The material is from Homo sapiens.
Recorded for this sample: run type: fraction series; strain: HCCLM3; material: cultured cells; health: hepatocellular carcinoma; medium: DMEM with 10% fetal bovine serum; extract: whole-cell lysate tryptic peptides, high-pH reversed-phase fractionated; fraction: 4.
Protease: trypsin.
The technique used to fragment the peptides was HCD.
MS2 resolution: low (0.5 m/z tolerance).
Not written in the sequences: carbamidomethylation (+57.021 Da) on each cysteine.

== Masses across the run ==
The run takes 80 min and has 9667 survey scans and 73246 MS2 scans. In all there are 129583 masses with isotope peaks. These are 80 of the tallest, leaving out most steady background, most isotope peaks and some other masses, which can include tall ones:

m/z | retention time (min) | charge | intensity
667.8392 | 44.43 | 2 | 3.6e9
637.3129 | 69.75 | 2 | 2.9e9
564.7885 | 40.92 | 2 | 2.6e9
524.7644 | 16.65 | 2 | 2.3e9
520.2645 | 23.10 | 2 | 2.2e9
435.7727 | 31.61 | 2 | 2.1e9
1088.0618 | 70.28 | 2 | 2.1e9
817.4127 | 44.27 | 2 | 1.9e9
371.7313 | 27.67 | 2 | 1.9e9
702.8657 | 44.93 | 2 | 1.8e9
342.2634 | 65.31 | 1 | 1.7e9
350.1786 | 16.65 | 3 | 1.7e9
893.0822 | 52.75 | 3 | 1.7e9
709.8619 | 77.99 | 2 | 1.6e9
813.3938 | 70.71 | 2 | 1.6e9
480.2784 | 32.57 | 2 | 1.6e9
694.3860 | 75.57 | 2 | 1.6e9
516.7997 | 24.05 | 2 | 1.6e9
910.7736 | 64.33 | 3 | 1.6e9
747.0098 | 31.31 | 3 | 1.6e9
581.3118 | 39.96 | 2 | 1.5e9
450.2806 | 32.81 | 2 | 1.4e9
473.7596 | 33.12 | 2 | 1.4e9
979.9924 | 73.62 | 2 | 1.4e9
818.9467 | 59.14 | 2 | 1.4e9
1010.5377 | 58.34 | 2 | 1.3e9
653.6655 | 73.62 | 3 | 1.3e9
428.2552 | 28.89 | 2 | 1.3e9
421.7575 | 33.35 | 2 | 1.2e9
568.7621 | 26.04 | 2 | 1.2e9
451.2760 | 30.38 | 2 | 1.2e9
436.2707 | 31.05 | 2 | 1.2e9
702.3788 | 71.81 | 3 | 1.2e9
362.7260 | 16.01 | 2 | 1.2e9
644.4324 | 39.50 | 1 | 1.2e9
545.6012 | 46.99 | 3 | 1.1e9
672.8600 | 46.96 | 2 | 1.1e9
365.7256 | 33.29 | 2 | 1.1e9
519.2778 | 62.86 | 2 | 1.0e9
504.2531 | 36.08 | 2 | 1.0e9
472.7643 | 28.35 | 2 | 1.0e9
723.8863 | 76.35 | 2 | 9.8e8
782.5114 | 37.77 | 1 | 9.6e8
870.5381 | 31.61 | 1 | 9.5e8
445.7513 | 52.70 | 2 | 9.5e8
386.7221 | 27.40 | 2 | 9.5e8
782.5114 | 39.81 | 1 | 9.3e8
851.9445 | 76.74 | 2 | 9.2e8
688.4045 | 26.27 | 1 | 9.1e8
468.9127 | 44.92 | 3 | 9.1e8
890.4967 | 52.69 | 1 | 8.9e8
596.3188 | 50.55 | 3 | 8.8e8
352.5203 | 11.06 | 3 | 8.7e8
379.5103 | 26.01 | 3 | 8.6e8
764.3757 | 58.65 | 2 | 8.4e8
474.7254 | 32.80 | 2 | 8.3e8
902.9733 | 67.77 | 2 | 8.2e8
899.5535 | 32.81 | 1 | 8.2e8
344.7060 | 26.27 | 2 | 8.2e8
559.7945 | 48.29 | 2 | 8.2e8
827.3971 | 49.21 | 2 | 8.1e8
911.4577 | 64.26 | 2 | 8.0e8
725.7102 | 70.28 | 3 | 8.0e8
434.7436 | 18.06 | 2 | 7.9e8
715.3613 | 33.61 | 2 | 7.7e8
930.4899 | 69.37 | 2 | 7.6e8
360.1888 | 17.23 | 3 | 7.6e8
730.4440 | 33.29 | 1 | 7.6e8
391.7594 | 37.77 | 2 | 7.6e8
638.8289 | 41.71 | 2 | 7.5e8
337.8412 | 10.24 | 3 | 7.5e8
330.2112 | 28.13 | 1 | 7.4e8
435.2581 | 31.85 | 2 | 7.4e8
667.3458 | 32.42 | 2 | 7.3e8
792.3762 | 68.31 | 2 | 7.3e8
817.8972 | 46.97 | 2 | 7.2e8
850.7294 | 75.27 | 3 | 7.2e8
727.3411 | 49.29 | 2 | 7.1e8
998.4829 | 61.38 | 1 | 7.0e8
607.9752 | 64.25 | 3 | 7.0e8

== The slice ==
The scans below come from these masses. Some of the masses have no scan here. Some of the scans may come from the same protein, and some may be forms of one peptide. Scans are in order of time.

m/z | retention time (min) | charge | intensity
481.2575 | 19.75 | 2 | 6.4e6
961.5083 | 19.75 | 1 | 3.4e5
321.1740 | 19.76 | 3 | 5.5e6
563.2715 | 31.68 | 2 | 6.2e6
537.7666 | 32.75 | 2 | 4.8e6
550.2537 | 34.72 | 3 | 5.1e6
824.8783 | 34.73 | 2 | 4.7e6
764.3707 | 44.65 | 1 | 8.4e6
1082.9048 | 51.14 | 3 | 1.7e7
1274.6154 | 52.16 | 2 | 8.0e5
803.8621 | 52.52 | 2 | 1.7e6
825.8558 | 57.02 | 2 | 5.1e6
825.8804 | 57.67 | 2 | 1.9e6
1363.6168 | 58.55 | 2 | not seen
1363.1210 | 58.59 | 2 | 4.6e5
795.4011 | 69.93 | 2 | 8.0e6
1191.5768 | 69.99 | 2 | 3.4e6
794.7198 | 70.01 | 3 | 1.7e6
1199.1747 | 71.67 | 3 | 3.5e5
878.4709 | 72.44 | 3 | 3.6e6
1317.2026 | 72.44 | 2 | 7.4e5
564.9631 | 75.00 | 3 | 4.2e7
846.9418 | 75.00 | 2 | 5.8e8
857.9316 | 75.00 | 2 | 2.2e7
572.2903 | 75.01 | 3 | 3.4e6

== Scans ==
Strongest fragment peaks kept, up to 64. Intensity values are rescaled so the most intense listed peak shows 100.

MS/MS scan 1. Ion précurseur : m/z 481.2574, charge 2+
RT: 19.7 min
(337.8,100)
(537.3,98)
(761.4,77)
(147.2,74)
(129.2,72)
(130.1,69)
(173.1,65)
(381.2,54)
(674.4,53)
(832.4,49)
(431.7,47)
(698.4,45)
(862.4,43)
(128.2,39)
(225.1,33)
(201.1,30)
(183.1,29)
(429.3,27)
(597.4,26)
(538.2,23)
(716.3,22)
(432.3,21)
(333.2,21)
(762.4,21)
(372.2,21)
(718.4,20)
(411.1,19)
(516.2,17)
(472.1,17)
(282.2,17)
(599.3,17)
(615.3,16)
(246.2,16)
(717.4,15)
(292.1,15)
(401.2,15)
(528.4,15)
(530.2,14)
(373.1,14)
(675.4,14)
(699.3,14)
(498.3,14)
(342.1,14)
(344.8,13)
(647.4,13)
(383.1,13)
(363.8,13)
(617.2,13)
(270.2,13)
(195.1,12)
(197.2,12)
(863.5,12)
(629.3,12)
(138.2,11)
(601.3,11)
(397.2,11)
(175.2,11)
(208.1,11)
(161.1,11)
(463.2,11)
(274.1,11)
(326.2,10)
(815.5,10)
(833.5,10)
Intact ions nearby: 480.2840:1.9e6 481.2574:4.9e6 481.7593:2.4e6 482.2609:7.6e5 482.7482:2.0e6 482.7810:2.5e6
Assignment: VTSHGFSVK, firm, 99%
Protein: Fibronectin type III domain-containing protein 3B (FNDC3B, Q53EP0)
Interpreted peaks:
- 337.8: y6++
- 537.3: y5
- 761.4: y7
- 147.2: y1
- 129.2: y1-H2O
- 173.1: a2
- 381.2: y7++
- 674.4: y6
- 431.7: y8++
- 862.4: y8
- 201.1: b2
- 183.1: b2-H2O
- 538.2: y5 13C
- 716.3: b7
- 333.2: y3
- 762.4: y7 13C
- 472.1: parent-H2O++
- 246.2: y2
- 675.4: y6 13C
- 270.2: b3-H2O
- 863.5: y8 13C
- 629.3: b6
- 463.2: y4-NH3
- 815.5: b8

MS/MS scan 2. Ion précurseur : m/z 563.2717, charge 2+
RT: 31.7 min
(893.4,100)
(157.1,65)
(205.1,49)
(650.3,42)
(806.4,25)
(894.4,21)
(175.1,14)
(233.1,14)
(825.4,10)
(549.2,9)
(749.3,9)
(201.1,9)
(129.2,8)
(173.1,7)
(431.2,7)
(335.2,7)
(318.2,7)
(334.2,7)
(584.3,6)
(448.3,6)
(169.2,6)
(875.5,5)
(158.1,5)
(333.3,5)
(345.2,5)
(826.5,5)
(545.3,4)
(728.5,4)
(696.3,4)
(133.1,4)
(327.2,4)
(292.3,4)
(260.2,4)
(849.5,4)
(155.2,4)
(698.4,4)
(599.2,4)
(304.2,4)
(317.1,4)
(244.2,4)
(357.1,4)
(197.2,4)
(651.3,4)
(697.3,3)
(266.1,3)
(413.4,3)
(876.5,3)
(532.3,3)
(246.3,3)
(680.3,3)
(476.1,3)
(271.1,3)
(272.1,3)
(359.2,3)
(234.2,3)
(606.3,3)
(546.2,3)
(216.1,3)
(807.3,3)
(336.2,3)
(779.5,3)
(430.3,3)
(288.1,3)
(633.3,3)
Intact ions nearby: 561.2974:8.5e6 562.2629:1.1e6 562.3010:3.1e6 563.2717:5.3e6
Assignment: RDSASYRDR, good, 90%
Protein: Probable ATP-dependent RNA helicase DDX17 (DDX17, Q92841)
Interpreted peaks:
- 157.1: y1-H2O
- 175.1: y1
- 749.3: y6-H2O
- 129.2: a1
- 696.3: y5
- 244.2: a2
- 680.3: b6
- 359.2: b3
- 430.3: b4

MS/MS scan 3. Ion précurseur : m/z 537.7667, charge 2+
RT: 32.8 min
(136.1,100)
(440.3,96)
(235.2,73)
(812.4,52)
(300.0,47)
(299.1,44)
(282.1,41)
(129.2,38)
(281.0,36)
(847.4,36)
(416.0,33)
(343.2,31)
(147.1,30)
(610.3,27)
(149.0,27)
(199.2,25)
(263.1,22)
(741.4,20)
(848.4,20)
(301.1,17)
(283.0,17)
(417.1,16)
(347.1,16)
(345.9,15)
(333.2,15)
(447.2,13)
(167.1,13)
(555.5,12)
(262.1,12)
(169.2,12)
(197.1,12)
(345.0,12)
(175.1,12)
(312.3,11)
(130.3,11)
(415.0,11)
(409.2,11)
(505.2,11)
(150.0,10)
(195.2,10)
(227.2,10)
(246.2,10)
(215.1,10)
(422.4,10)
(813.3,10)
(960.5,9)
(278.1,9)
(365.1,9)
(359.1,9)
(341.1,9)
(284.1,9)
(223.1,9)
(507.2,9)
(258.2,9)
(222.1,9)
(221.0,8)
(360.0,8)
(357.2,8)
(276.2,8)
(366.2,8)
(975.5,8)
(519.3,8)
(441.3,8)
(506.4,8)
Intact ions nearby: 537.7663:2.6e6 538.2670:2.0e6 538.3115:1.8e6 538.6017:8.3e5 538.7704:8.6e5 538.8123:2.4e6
Assignment: VYAMYNSVK, firm, 99%
Protein: Fibronectin type III domain-containing protein 3B (FNDC3B, Q53EP0)
Interpreted peaks:
- 136.1: immonium Y
- 235.2: a2
- 812.4: y7
- 129.2: y1-H2O
- 147.1: y1
- 610.3: y5 or b5-H2O
- 263.1: b2
- 741.4: y6
- 333.2: y3
- 447.2: y4 or b4-H2O
- 246.2: y2
- 813.3: y7 13C
- 975.5: y8

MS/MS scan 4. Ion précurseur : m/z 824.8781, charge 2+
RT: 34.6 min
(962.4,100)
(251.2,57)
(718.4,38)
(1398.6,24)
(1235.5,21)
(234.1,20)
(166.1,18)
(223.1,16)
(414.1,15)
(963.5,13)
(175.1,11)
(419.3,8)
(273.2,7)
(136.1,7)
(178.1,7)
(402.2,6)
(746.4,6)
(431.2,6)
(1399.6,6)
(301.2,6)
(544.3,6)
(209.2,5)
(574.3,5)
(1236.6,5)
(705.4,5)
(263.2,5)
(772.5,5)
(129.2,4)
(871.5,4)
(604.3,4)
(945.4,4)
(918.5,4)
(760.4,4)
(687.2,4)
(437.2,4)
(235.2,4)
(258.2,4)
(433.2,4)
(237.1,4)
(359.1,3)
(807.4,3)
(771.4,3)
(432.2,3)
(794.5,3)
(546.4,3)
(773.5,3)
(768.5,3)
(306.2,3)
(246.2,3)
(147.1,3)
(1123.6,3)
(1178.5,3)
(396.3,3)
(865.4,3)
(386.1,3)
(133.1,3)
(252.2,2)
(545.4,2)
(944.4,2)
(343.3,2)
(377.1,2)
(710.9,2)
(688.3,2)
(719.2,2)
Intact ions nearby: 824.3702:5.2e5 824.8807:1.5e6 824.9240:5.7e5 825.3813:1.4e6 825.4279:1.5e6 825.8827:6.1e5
Assignment: LHYGTDPCTGQPFR, firm, 99%
Protein: FAD synthase (FLAD1, Q8NFF5)
Interpreted peaks:
- 962.4: y8
- 251.2: b2
- 1398.6: y12
- 1235.5: y11
- 234.1: b2-NH3
- 223.1: a2
- 414.1: b3
- 963.5: y8 13C
- 175.1: y1
- 419.3: y3
- 136.1: immonium Y
- 402.2: y3-NH3
- 1399.6: y12 13C
- 544.3: a5
- 1236.6: y11 13C
- 705.4: y6
- 604.3: y5
- 945.4: y8-NH3
- 433.2: y7++
- 1178.5: y10
- 396.3: b3-H2O
- 865.4: y7

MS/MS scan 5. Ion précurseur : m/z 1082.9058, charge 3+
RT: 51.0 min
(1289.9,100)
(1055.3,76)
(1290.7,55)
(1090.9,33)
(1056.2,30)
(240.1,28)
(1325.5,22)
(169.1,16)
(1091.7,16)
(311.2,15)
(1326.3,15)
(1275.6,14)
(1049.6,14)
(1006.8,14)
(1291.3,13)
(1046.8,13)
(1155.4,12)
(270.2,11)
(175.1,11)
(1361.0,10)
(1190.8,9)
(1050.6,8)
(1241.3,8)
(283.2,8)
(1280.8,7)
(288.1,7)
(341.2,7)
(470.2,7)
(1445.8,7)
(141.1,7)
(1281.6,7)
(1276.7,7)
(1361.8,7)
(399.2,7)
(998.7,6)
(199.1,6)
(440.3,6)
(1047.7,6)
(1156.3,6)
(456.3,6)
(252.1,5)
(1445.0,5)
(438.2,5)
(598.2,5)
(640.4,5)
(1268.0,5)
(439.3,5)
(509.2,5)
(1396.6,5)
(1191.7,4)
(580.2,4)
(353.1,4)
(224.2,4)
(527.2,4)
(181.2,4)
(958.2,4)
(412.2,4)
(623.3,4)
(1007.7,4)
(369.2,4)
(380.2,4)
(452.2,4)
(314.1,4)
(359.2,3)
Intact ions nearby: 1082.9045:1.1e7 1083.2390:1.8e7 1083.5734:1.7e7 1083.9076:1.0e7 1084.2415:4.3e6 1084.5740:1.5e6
Assignment: ESAAPAAAPTAEAPPPSVVTRPEPQALPSPAIR, firm, 98%
Protein: Probable ATP-dependent RNA helicase DDX17 (DDX17, Q92841)
Interpreted peaks:
- 1289.9: y25++
- 1055.3: y20++
- 1090.9: y21++
- 1325.5: y26++
- 1275.6: y12
- 1049.6: y10
- 1006.8: y19++
- 1155.4: y22++
- 270.2: y2-H2O or b3-H2O
- 175.1: y1
- 1361.0: y27++
- 1190.8: y23++
- 1050.6: y10 13C
- 1241.3: y24++
- 1276.7: y12 13C
- 199.1: b2-H2O
- 598.2: b7
- 640.4: y6
- 509.2: b6-H2O
- 580.2: b7-H2O
- 527.2: b6
- 958.2: y18++
- 623.3: y6-NH3

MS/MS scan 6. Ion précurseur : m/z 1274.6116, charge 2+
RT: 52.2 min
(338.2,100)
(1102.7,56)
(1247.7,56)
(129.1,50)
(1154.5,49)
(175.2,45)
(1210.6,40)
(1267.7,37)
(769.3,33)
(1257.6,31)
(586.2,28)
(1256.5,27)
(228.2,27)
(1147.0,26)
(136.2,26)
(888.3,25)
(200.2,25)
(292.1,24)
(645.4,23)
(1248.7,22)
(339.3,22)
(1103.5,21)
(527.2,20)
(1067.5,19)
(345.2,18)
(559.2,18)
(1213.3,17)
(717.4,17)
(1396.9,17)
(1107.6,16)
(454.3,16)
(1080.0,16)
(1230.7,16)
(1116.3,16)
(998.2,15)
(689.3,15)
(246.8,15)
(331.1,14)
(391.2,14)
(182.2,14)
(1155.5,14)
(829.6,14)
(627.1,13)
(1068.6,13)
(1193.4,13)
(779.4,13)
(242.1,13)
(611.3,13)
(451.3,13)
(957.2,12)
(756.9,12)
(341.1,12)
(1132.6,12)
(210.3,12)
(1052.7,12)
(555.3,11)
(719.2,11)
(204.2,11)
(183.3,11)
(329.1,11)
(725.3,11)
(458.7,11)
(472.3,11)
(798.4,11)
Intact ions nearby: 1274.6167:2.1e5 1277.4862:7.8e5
Assignment: QVYKGEEATFQISGLQTNTDYR, good, 90%
Protein: Fibronectin type III domain-containing protein 3B (FNDC3B, Q53EP0)
Interpreted peaks:
- 338.2: y2
- 1154.5: y10
- 175.2: y1
- 1210.6: y21++
- 1267.7: y11
- 769.3: y6
- 228.2: b2
- 136.2: immonium Y
- 888.3: b8-NH3
- 200.2: a2
- 1067.5: y9
- 559.2: b5-NH3
- 998.2: b18++
- 391.2: b3
- 1155.5: y10 13C
- 1068.6: y9 13C
- 210.3: b2-H2O

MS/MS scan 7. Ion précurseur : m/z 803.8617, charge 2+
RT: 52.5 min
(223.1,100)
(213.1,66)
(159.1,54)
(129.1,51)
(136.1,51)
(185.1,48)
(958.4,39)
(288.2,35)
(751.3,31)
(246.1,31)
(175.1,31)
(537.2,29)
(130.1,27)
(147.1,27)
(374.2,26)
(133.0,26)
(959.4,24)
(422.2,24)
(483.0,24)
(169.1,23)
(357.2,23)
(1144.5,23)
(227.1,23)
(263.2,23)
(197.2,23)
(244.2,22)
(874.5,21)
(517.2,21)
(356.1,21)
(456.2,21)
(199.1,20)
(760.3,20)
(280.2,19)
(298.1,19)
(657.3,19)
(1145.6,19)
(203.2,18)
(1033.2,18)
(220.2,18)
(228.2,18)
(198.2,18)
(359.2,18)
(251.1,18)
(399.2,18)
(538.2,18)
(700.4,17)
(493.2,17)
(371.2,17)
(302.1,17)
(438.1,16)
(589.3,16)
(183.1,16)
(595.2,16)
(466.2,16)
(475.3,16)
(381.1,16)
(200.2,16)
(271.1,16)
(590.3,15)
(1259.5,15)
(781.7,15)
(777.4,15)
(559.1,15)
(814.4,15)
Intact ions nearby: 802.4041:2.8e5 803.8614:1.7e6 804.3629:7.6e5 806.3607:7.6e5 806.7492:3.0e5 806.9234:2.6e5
Assignment: SYPDWGSNYYQVK, firm, 99%
Protein: FAD synthase (FLAD1, Q8NFF5)
Interpreted peaks:
- 223.1: a2
- 159.1: immonium W
- 129.1: y1-H2O
- 136.1: immonium Y
- 958.4: y8
- 751.3: y12-H2O++
- 246.1: y2
- 537.2: y4
- 147.1: y1
- 374.2: y3
- 959.4: y8 13C
- 357.2: y3-NH3
- 1144.5: y9
- 356.1: y3-H2O
- 760.3: y12++
- 1145.6: y9 13C
- 251.1: b2
- 700.4: y5
- 1259.5: y10
- 814.4: y6

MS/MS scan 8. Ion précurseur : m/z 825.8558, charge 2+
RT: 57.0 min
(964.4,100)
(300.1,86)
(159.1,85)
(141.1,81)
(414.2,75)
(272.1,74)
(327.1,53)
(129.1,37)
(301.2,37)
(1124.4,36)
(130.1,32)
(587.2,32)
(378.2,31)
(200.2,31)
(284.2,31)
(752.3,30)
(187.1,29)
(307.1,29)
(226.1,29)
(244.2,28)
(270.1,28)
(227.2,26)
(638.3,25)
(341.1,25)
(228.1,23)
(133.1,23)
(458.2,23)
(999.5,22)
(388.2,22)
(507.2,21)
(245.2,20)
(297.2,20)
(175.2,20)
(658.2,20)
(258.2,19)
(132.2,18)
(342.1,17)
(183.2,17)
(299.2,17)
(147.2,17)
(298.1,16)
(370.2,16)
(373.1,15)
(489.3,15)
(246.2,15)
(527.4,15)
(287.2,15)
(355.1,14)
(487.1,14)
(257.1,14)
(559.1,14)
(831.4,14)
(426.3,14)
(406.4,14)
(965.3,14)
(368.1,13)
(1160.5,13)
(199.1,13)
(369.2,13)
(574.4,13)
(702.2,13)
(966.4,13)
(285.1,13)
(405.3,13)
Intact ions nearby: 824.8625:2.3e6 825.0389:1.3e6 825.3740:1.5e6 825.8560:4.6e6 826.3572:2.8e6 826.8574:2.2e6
Assignment: LWNLCPDNMEACK, firm, 99%
Protein: THO complex subunit 1 (THOC1, Q96FV9)
Interpreted peaks:
- 964.4: y8
- 300.1: b2
- 159.1: immonium W
- 414.2: b3
- 272.1: a2
- 129.1: y1-H2O
- 1124.4: y9
- 378.2: y3
- 752.3: y6
- 307.1: y2
- 638.3: y5
- 507.2: y4
- 147.2: y1
- 527.4: b4
- 965.3: y8 13C

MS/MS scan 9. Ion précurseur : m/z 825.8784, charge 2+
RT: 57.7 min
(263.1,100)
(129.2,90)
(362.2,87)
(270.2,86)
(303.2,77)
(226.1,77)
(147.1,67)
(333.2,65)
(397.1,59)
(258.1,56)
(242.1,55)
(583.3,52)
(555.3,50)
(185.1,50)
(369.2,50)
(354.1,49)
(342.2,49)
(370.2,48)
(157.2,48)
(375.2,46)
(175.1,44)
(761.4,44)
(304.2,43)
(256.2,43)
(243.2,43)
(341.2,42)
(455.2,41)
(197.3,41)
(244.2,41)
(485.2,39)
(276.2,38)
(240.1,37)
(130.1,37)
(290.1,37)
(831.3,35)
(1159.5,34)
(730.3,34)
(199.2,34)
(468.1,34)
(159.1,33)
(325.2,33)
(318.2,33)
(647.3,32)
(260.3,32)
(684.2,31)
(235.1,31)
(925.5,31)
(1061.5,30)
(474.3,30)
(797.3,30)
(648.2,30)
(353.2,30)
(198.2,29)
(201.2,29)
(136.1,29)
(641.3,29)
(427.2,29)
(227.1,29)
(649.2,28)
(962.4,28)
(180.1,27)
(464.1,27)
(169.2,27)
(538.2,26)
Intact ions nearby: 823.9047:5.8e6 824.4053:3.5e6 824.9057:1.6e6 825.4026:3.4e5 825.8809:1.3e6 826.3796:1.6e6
Assignment: DGSHWFTMQSVVEK, firm, 99%
Protein: UDP-glucuronosyltransferase 1A7 (UGT1A7, Q9HAW7) (or a close relative)
Interpreted peaks:
- 129.2: y1-H2O
- 147.1: y1
- 397.1: b4
- 242.1: b3-H2O
- 583.3: b5
- 375.2: y3
- 276.2: y2
- 831.3: b7
- 730.3: b6
- 159.1: immonium W
- 260.3: b3
- 474.3: y4
- 962.4: b8

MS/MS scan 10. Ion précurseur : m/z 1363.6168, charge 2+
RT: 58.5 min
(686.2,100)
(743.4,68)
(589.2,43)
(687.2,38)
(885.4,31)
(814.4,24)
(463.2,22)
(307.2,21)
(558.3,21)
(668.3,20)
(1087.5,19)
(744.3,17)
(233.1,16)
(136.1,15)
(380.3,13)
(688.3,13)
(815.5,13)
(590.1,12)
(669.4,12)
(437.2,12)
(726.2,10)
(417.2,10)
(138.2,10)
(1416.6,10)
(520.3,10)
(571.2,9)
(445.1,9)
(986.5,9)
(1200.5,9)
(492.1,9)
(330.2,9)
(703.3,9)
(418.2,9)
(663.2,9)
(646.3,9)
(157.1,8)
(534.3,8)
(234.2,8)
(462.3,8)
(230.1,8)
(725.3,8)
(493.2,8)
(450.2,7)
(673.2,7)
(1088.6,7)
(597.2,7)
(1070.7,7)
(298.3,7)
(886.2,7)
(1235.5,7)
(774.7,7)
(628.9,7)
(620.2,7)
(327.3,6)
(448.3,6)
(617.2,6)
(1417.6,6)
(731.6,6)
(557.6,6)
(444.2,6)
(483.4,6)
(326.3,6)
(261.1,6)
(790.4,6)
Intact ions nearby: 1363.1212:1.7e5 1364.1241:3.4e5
Assignment: ALNDGGYGPYSDVSEITTAAGPPGQCK selected as M+1, fair, 70% or ALN(deam)DGGYGPYSDVSEITTAAGPPGQCK, speculative, 15%
Protein: Fibronectin type III domain-containing protein 3B (FNDC3B, Q53EP0)
Interpreted peaks (first sequence):
- 686.2: y6
- 743.4: y7
- 589.2: y5
- 687.2: y6 13C
- 885.4: y9
- 814.4: y8
- 307.2: y2
- 668.3: y6-H2O
- 1087.5: y11
- 744.3: y7 13C
- 136.1: immonium Y
- 815.5: y8 13C
- 590.1: y5 13C
- 726.2: y7-NH3
- 417.2: y3-H2O
- 1416.6: y14
- 571.2: y5-H2O
- 986.5: y10
- 1200.5: y12
- 492.1: y4
- 663.2: a7
- 157.1: a2
- 725.3: y7-H2O
- 673.2: b7-H2O
- 1088.6: y11 13C
- 886.2: y9 13C
- 1417.6: y14 13C

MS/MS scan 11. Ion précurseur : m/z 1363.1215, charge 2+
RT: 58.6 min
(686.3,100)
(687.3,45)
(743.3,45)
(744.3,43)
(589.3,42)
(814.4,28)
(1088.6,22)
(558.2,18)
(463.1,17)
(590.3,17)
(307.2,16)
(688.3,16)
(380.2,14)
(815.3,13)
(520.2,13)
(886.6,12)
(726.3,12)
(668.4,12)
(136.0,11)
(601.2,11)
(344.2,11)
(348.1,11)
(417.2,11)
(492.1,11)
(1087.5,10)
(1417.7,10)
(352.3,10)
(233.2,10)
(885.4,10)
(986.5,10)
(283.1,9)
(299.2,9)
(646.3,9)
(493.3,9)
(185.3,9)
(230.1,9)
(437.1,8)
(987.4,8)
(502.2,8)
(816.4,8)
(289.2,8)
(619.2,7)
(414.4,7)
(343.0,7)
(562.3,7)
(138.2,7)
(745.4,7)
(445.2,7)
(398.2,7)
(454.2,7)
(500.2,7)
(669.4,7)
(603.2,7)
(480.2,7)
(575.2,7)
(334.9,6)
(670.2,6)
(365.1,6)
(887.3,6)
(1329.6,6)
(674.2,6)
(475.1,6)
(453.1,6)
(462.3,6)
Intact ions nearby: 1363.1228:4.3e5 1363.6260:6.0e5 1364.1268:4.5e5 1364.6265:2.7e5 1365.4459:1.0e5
Assignment: ALNDGGYGPYSDVSEITTAAGPPGQCK, firm, 99%
Protein: Fibronectin type III domain-containing protein 3B (FNDC3B, Q53EP0)
Interpreted peaks:
- 686.3: y6
- 687.3: y6 13C
- 743.3: y7
- 589.3: y5
- 814.4: y8
- 590.3: y5 13C
- 307.2: y2
- 815.3: y8 13C
- 726.3: y7-NH3
- 668.4: y6-H2O
- 136.0: immonium Y
- 417.2: y3-H2O
- 492.1: y4
- 1087.5: y11
- 885.4: y9
- 986.5: y10
- 299.2: b3
- 185.3: b2
- 289.2: y2-H2O
- 414.4: b4
- 454.2: b5-NH3
- 500.2: a6
- 1329.6: y13
- 674.2: b7-NH3
- 475.1: y4-NH3
- 453.1: b5-H2O

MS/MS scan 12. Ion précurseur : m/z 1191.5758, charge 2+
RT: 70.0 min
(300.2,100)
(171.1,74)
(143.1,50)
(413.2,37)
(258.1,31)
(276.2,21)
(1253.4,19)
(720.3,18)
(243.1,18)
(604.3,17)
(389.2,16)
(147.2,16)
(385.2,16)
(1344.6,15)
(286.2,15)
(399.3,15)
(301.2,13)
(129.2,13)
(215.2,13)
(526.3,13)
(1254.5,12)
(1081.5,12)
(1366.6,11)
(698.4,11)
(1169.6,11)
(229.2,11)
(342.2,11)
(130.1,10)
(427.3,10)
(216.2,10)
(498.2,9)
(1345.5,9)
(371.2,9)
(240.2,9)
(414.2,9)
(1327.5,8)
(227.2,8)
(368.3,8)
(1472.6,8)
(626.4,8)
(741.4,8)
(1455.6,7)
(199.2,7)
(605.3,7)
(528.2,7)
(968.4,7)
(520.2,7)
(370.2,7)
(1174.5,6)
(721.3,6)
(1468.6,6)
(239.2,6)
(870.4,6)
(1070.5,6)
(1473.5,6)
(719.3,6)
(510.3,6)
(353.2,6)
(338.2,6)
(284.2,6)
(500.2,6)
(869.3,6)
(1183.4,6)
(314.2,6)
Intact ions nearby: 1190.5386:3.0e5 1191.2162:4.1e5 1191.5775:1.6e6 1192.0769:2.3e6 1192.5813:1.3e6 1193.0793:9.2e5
Assignment: AVELLGDIVQNCSLEDSQIEK with a sodium ion in place of a proton (+21.982 Da); the site is not settled, good, 90%
Protein: Cytochrome b-c1 complex subunit 1, mitochondrial (UQCRC1, P31930)
Interpreted peaks:
- 300.2: b3
- 171.1: b2
- 143.1: a2
- 413.2: b4
- 258.1: y2-H2O
- 276.2: y2
- 604.3: y5
- 389.2: y3
- 147.2: y1
- 385.2: a4
- 1344.6: y11
- 129.2: y1-H2O
- 526.3: b5
- 698.4: b7
- 1345.5: y11 13C
- 371.2: y3-H2O
- 414.2: b4 13C
- 1327.5: y11-NH3
- 1472.6: y12
- 741.4: y6
- 1455.6: y12-NH3
- 605.3: y5 13C
- 870.4: y7
- 1070.5: y9
- 1473.5: y12 13C
- 500.2: y4-NH3

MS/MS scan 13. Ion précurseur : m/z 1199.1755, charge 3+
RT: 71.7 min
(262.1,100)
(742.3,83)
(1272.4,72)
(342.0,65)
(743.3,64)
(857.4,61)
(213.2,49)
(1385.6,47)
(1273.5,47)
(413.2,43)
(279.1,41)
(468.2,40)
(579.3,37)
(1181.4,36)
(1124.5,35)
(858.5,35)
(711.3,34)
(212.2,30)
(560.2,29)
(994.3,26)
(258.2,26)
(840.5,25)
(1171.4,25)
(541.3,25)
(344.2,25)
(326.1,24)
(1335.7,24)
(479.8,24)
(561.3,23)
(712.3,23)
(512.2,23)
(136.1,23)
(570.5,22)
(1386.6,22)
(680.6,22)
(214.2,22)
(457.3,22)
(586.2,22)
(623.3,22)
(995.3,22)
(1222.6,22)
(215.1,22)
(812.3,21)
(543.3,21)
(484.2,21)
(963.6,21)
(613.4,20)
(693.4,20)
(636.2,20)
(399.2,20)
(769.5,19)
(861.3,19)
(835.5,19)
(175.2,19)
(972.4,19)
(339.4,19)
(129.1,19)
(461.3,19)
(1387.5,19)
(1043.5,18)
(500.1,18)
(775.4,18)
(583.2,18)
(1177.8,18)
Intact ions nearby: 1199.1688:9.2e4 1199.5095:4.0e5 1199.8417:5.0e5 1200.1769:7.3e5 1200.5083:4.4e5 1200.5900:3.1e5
Assignment: EEGM(ox)DVEEGEMGDEEAPTTCSIPIDYNLYRK selected as M+2, tentative, 45% or EEGM(ox)DVEEGEMGDEEAPTTCSIPIDYN(deam)LYRK selected as M+1, speculative, 15% or GHRRSASCGSPLSGGAEEASGGTGYGGEGSGPGASDCR, speculative, 5%
Protein: THO complex subunit 1 (THOC1, Q96FV9), if the peptide is right
Interpreted peaks (first sequence):
- 468.2: b8++
- 579.3: y4
- 1181.4: y9
- 560.2: b5-H2O
- 1171.4: y20++
- 136.1: immonium Y
- 693.4: y5
- 129.1: y1-H2O

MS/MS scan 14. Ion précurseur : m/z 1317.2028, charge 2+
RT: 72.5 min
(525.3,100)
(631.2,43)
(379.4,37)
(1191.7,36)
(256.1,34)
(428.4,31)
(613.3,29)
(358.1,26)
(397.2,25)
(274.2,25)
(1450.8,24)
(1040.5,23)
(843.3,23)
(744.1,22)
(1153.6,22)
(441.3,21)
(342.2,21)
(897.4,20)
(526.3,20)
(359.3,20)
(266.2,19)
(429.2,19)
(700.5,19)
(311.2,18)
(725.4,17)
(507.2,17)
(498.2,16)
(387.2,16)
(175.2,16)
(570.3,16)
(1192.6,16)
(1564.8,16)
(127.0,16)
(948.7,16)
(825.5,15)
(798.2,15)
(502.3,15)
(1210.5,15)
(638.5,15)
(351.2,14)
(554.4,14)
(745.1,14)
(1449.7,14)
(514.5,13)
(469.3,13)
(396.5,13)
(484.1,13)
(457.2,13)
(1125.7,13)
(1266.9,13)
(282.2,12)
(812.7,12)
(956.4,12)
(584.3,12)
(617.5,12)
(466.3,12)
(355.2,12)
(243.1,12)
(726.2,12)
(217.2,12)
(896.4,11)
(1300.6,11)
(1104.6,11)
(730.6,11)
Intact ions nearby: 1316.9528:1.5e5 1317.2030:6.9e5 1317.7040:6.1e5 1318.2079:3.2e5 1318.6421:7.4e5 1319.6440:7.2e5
Assignment: GSEIEDLVLLDEESRPVNLPPALK, firm, 99%
Protein: CDKN2A-interacting protein (CDKN2AIP, Q9NXV6)
Interpreted peaks:
- 525.3: y5
- 631.2: b6
- 1191.7: y11
- 256.1: b3-H2O
- 428.4: y4
- 613.3: b6-H2O
- 274.2: b3
- 843.3: b8
- 744.1: b7
- 526.3: y5 13C
- 725.4: y13++
- 507.2: y5-H2O
- 498.2: b5-H2O
- 387.2: b4
- 1192.6: y11 13C
- 1564.8: y14
- 127.0: b2-H2O
- 948.7: y9
- 825.5: b8-H2O
- 638.5: y6
- 1449.7: y13
- 956.4: b9
- 243.1: y2-NH3
- 1104.6: y10

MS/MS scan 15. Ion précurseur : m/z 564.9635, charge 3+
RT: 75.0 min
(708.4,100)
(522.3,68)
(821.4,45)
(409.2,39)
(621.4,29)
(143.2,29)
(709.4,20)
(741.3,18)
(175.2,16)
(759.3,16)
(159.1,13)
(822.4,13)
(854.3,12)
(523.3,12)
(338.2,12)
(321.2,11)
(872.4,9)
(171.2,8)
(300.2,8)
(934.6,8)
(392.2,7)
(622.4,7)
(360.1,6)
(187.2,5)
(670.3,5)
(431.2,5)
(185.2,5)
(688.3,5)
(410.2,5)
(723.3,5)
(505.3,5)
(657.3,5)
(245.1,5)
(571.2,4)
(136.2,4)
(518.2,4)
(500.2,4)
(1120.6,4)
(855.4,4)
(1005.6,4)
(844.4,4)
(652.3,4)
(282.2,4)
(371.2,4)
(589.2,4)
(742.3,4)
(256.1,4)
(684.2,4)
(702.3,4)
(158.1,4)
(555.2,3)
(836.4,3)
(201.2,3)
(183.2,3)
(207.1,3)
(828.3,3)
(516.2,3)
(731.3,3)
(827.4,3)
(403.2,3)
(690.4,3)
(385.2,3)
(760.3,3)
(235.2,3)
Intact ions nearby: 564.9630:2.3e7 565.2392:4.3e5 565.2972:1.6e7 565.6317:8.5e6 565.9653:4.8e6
Assignment: GLGTDEDAIISVLAYR, firm, 99%
Protein: Annexin A4 (ANXA4, P09525)
Interpreted peaks:
- 708.4: y6
- 522.3: y4
- 821.4: y7
- 409.2: y3
- 621.4: y5
- 143.2: a2
- 709.4: y6 13C
- 741.3: b8-H2O
- 175.2: y1
- 759.3: b8
- 822.4: y7 13C
- 854.3: b9-H2O
- 523.3: y4 13C
- 338.2: y2
- 321.2: y2-NH3
- 872.4: b9
- 171.2: b2
- 934.6: y8
- 392.2: y3-NH3
- 622.4: y5 13C
- 670.3: b7-H2O
- 688.3: b7
- 410.2: y3 13C
- 505.3: y4-NH3
- 136.2: immonium Y
- 1120.6: y10
- 855.4: b9-H2O 13C
- 1005.6: y9
- 742.3: b8-H2O 13C
- 158.1: y1-NH3
- 555.2: b6-H2O
- 690.4: y6-H2O
- 760.3: b8 13C

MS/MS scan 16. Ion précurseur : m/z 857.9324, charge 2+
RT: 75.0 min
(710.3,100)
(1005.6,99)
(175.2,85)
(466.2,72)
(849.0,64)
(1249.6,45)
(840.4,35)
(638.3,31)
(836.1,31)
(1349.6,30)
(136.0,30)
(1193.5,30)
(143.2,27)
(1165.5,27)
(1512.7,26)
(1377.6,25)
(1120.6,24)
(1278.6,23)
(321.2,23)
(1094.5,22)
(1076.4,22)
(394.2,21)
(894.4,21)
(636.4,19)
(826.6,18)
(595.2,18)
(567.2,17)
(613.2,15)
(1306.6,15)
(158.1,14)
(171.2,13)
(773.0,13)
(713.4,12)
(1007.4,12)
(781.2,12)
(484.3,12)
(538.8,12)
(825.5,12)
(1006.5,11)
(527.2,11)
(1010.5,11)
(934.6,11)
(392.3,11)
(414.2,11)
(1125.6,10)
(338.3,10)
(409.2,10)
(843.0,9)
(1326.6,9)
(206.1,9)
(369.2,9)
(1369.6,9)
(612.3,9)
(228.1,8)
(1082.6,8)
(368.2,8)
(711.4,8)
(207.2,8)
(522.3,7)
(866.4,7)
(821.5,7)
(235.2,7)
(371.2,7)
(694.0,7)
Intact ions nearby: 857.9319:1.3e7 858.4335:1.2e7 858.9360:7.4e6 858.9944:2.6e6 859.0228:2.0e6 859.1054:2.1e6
Relative to scan 15, this peptide measures about 21.98 Da heavier. Shared peaks include that scan's y1, y2, y3, y4, y7, y8, y9 and y10. Moved by the same mass: that scan's b7 to 710.3, b8 to 781.2, b9 to 894.4.
Assignment: GLGTDEDAIISVLAYR with a sodium ion in place of a proton (+21.982 Da); the site is not settled, good, 90%
Protein: Annexin A4 (ANXA4, P09525)
Interpreted peaks:
- 710.3: b7
- 1005.6: y9
- 175.2: y1
- 466.2: b5
- 849.0: parent-H2O++
- 1249.6: y11
- 136.0: immonium Y
- 1193.5: b12
- 143.2: a2
- 1165.5: a12
- 1512.7: a15
- 1377.6: b14
- 1120.6: y10
- 321.2: y2-NH3
- 1094.5: b11
- 1076.4: b11-H2O
- 894.4: b9
- 595.2: b6
- 567.2: a6
- 1306.6: b13
- 158.1: y1-NH3
- 171.2: b2
- 773.0: y14++
- 1007.4: b10
- 781.2: b8
- 1006.5: y9 13C
- 934.6: y8
- 392.3: y3-NH3
- 338.3: y2
- 409.2: y3
- 1369.6: y12-NH3
- 228.1: b3
- 711.4: b7 13C
- 522.3: y4
- 866.4: a9
- 821.5: y7
- 694.0: y12++

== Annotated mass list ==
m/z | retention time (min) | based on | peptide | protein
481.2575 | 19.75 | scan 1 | VTSHGFSVK | FNDC3B
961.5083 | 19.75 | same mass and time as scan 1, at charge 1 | VTSHGFSVK | FNDC3B
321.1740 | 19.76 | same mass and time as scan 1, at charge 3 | VTSHGFSVK | FNDC3B
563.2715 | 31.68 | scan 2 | RDSASYRDR | DDX17
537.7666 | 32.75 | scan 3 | VYAMYNSVK | FNDC3B
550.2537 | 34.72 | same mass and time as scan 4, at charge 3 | LHYGTDPCTGQPFR | FLAD1
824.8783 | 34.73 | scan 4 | LHYGTDPCTGQPFR | FLAD1
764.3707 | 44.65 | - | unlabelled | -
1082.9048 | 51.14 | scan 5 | ESAAPAAAPTAEAPPPSVVTRPEPQALPSPAIR | DDX17
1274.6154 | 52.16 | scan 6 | QVYKGEEATFQISGLQTNTDYR | FNDC3B
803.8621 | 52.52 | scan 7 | SYPDWGSNYYQVK | FLAD1
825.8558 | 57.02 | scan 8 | LWNLCPDNMEACK | THOC1
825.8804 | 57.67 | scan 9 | DGSHWFTMQSVVEK | UGT1A7 (or a close relative)
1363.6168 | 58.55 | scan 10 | ALNDGGYGPYSDVSEITTAAGPPGQCK selected as M+1 (modification uncertain) | FNDC3B
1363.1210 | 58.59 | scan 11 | ALNDGGYGPYSDVSEITTAAGPPGQCK | FNDC3B
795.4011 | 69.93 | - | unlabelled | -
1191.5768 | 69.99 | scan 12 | AVELLGDIVQNCSLEDSQIEK + a sodium ion in place of a proton (+21.982 Da) (site open) | UQCRC1
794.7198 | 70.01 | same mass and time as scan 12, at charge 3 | AVELLGDIVQNCSLEDSQIEK plus a sodium ion in place of a proton (+21.982 Da), site not determined | UQCRC1
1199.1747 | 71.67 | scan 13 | EEGM(ox)DVEEGEMGDEEAPTTCSIPIDYNLYRK selected as M+2 (only a guess) | THOC1, if the peptide is right
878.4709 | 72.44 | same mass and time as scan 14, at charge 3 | GSEIEDLVLLDEESRPVNLPPALK | CDKN2AIP
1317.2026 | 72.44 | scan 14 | GSEIEDLVLLDEESRPVNLPPALK | CDKN2AIP
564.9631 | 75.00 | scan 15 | GLGTDEDAIISVLAYR | ANXA4
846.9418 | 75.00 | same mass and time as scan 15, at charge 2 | GLGTDEDAIISVLAYR | ANXA4
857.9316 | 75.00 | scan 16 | GLGTDEDAIISVLAYR with a sodium ion in place of a proton (+21.982 Da) (unlocalised) | ANXA4
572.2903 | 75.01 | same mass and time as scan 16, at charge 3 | GLGTDEDAIISVLAYR + a sodium ion in place of a proton (+21.982 Da) (site open) | ANXA4

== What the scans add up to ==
- Scans 1, 3, 6, 10 and 11: 4 peptides of Fibronectin type III domain-containing protein 3B (FNDC3B, Q53EP0). These scans cover residues 355-363, 584-592, 745-771 and 1101-1122 of its 1204 residues.
- Scans 2 and 5: 2 peptides of Probable ATP-dependent RNA helicase DDX17 (DDX17, Q92841). These scans cover residues 36-68 and 597-605 of its 729 residues.
- Scans 4 and 7: 2 peptides of FAD synthase (FLAD1, Q8NFF5). These scans cover residues 229-242 and 312-324 of its 587 residues.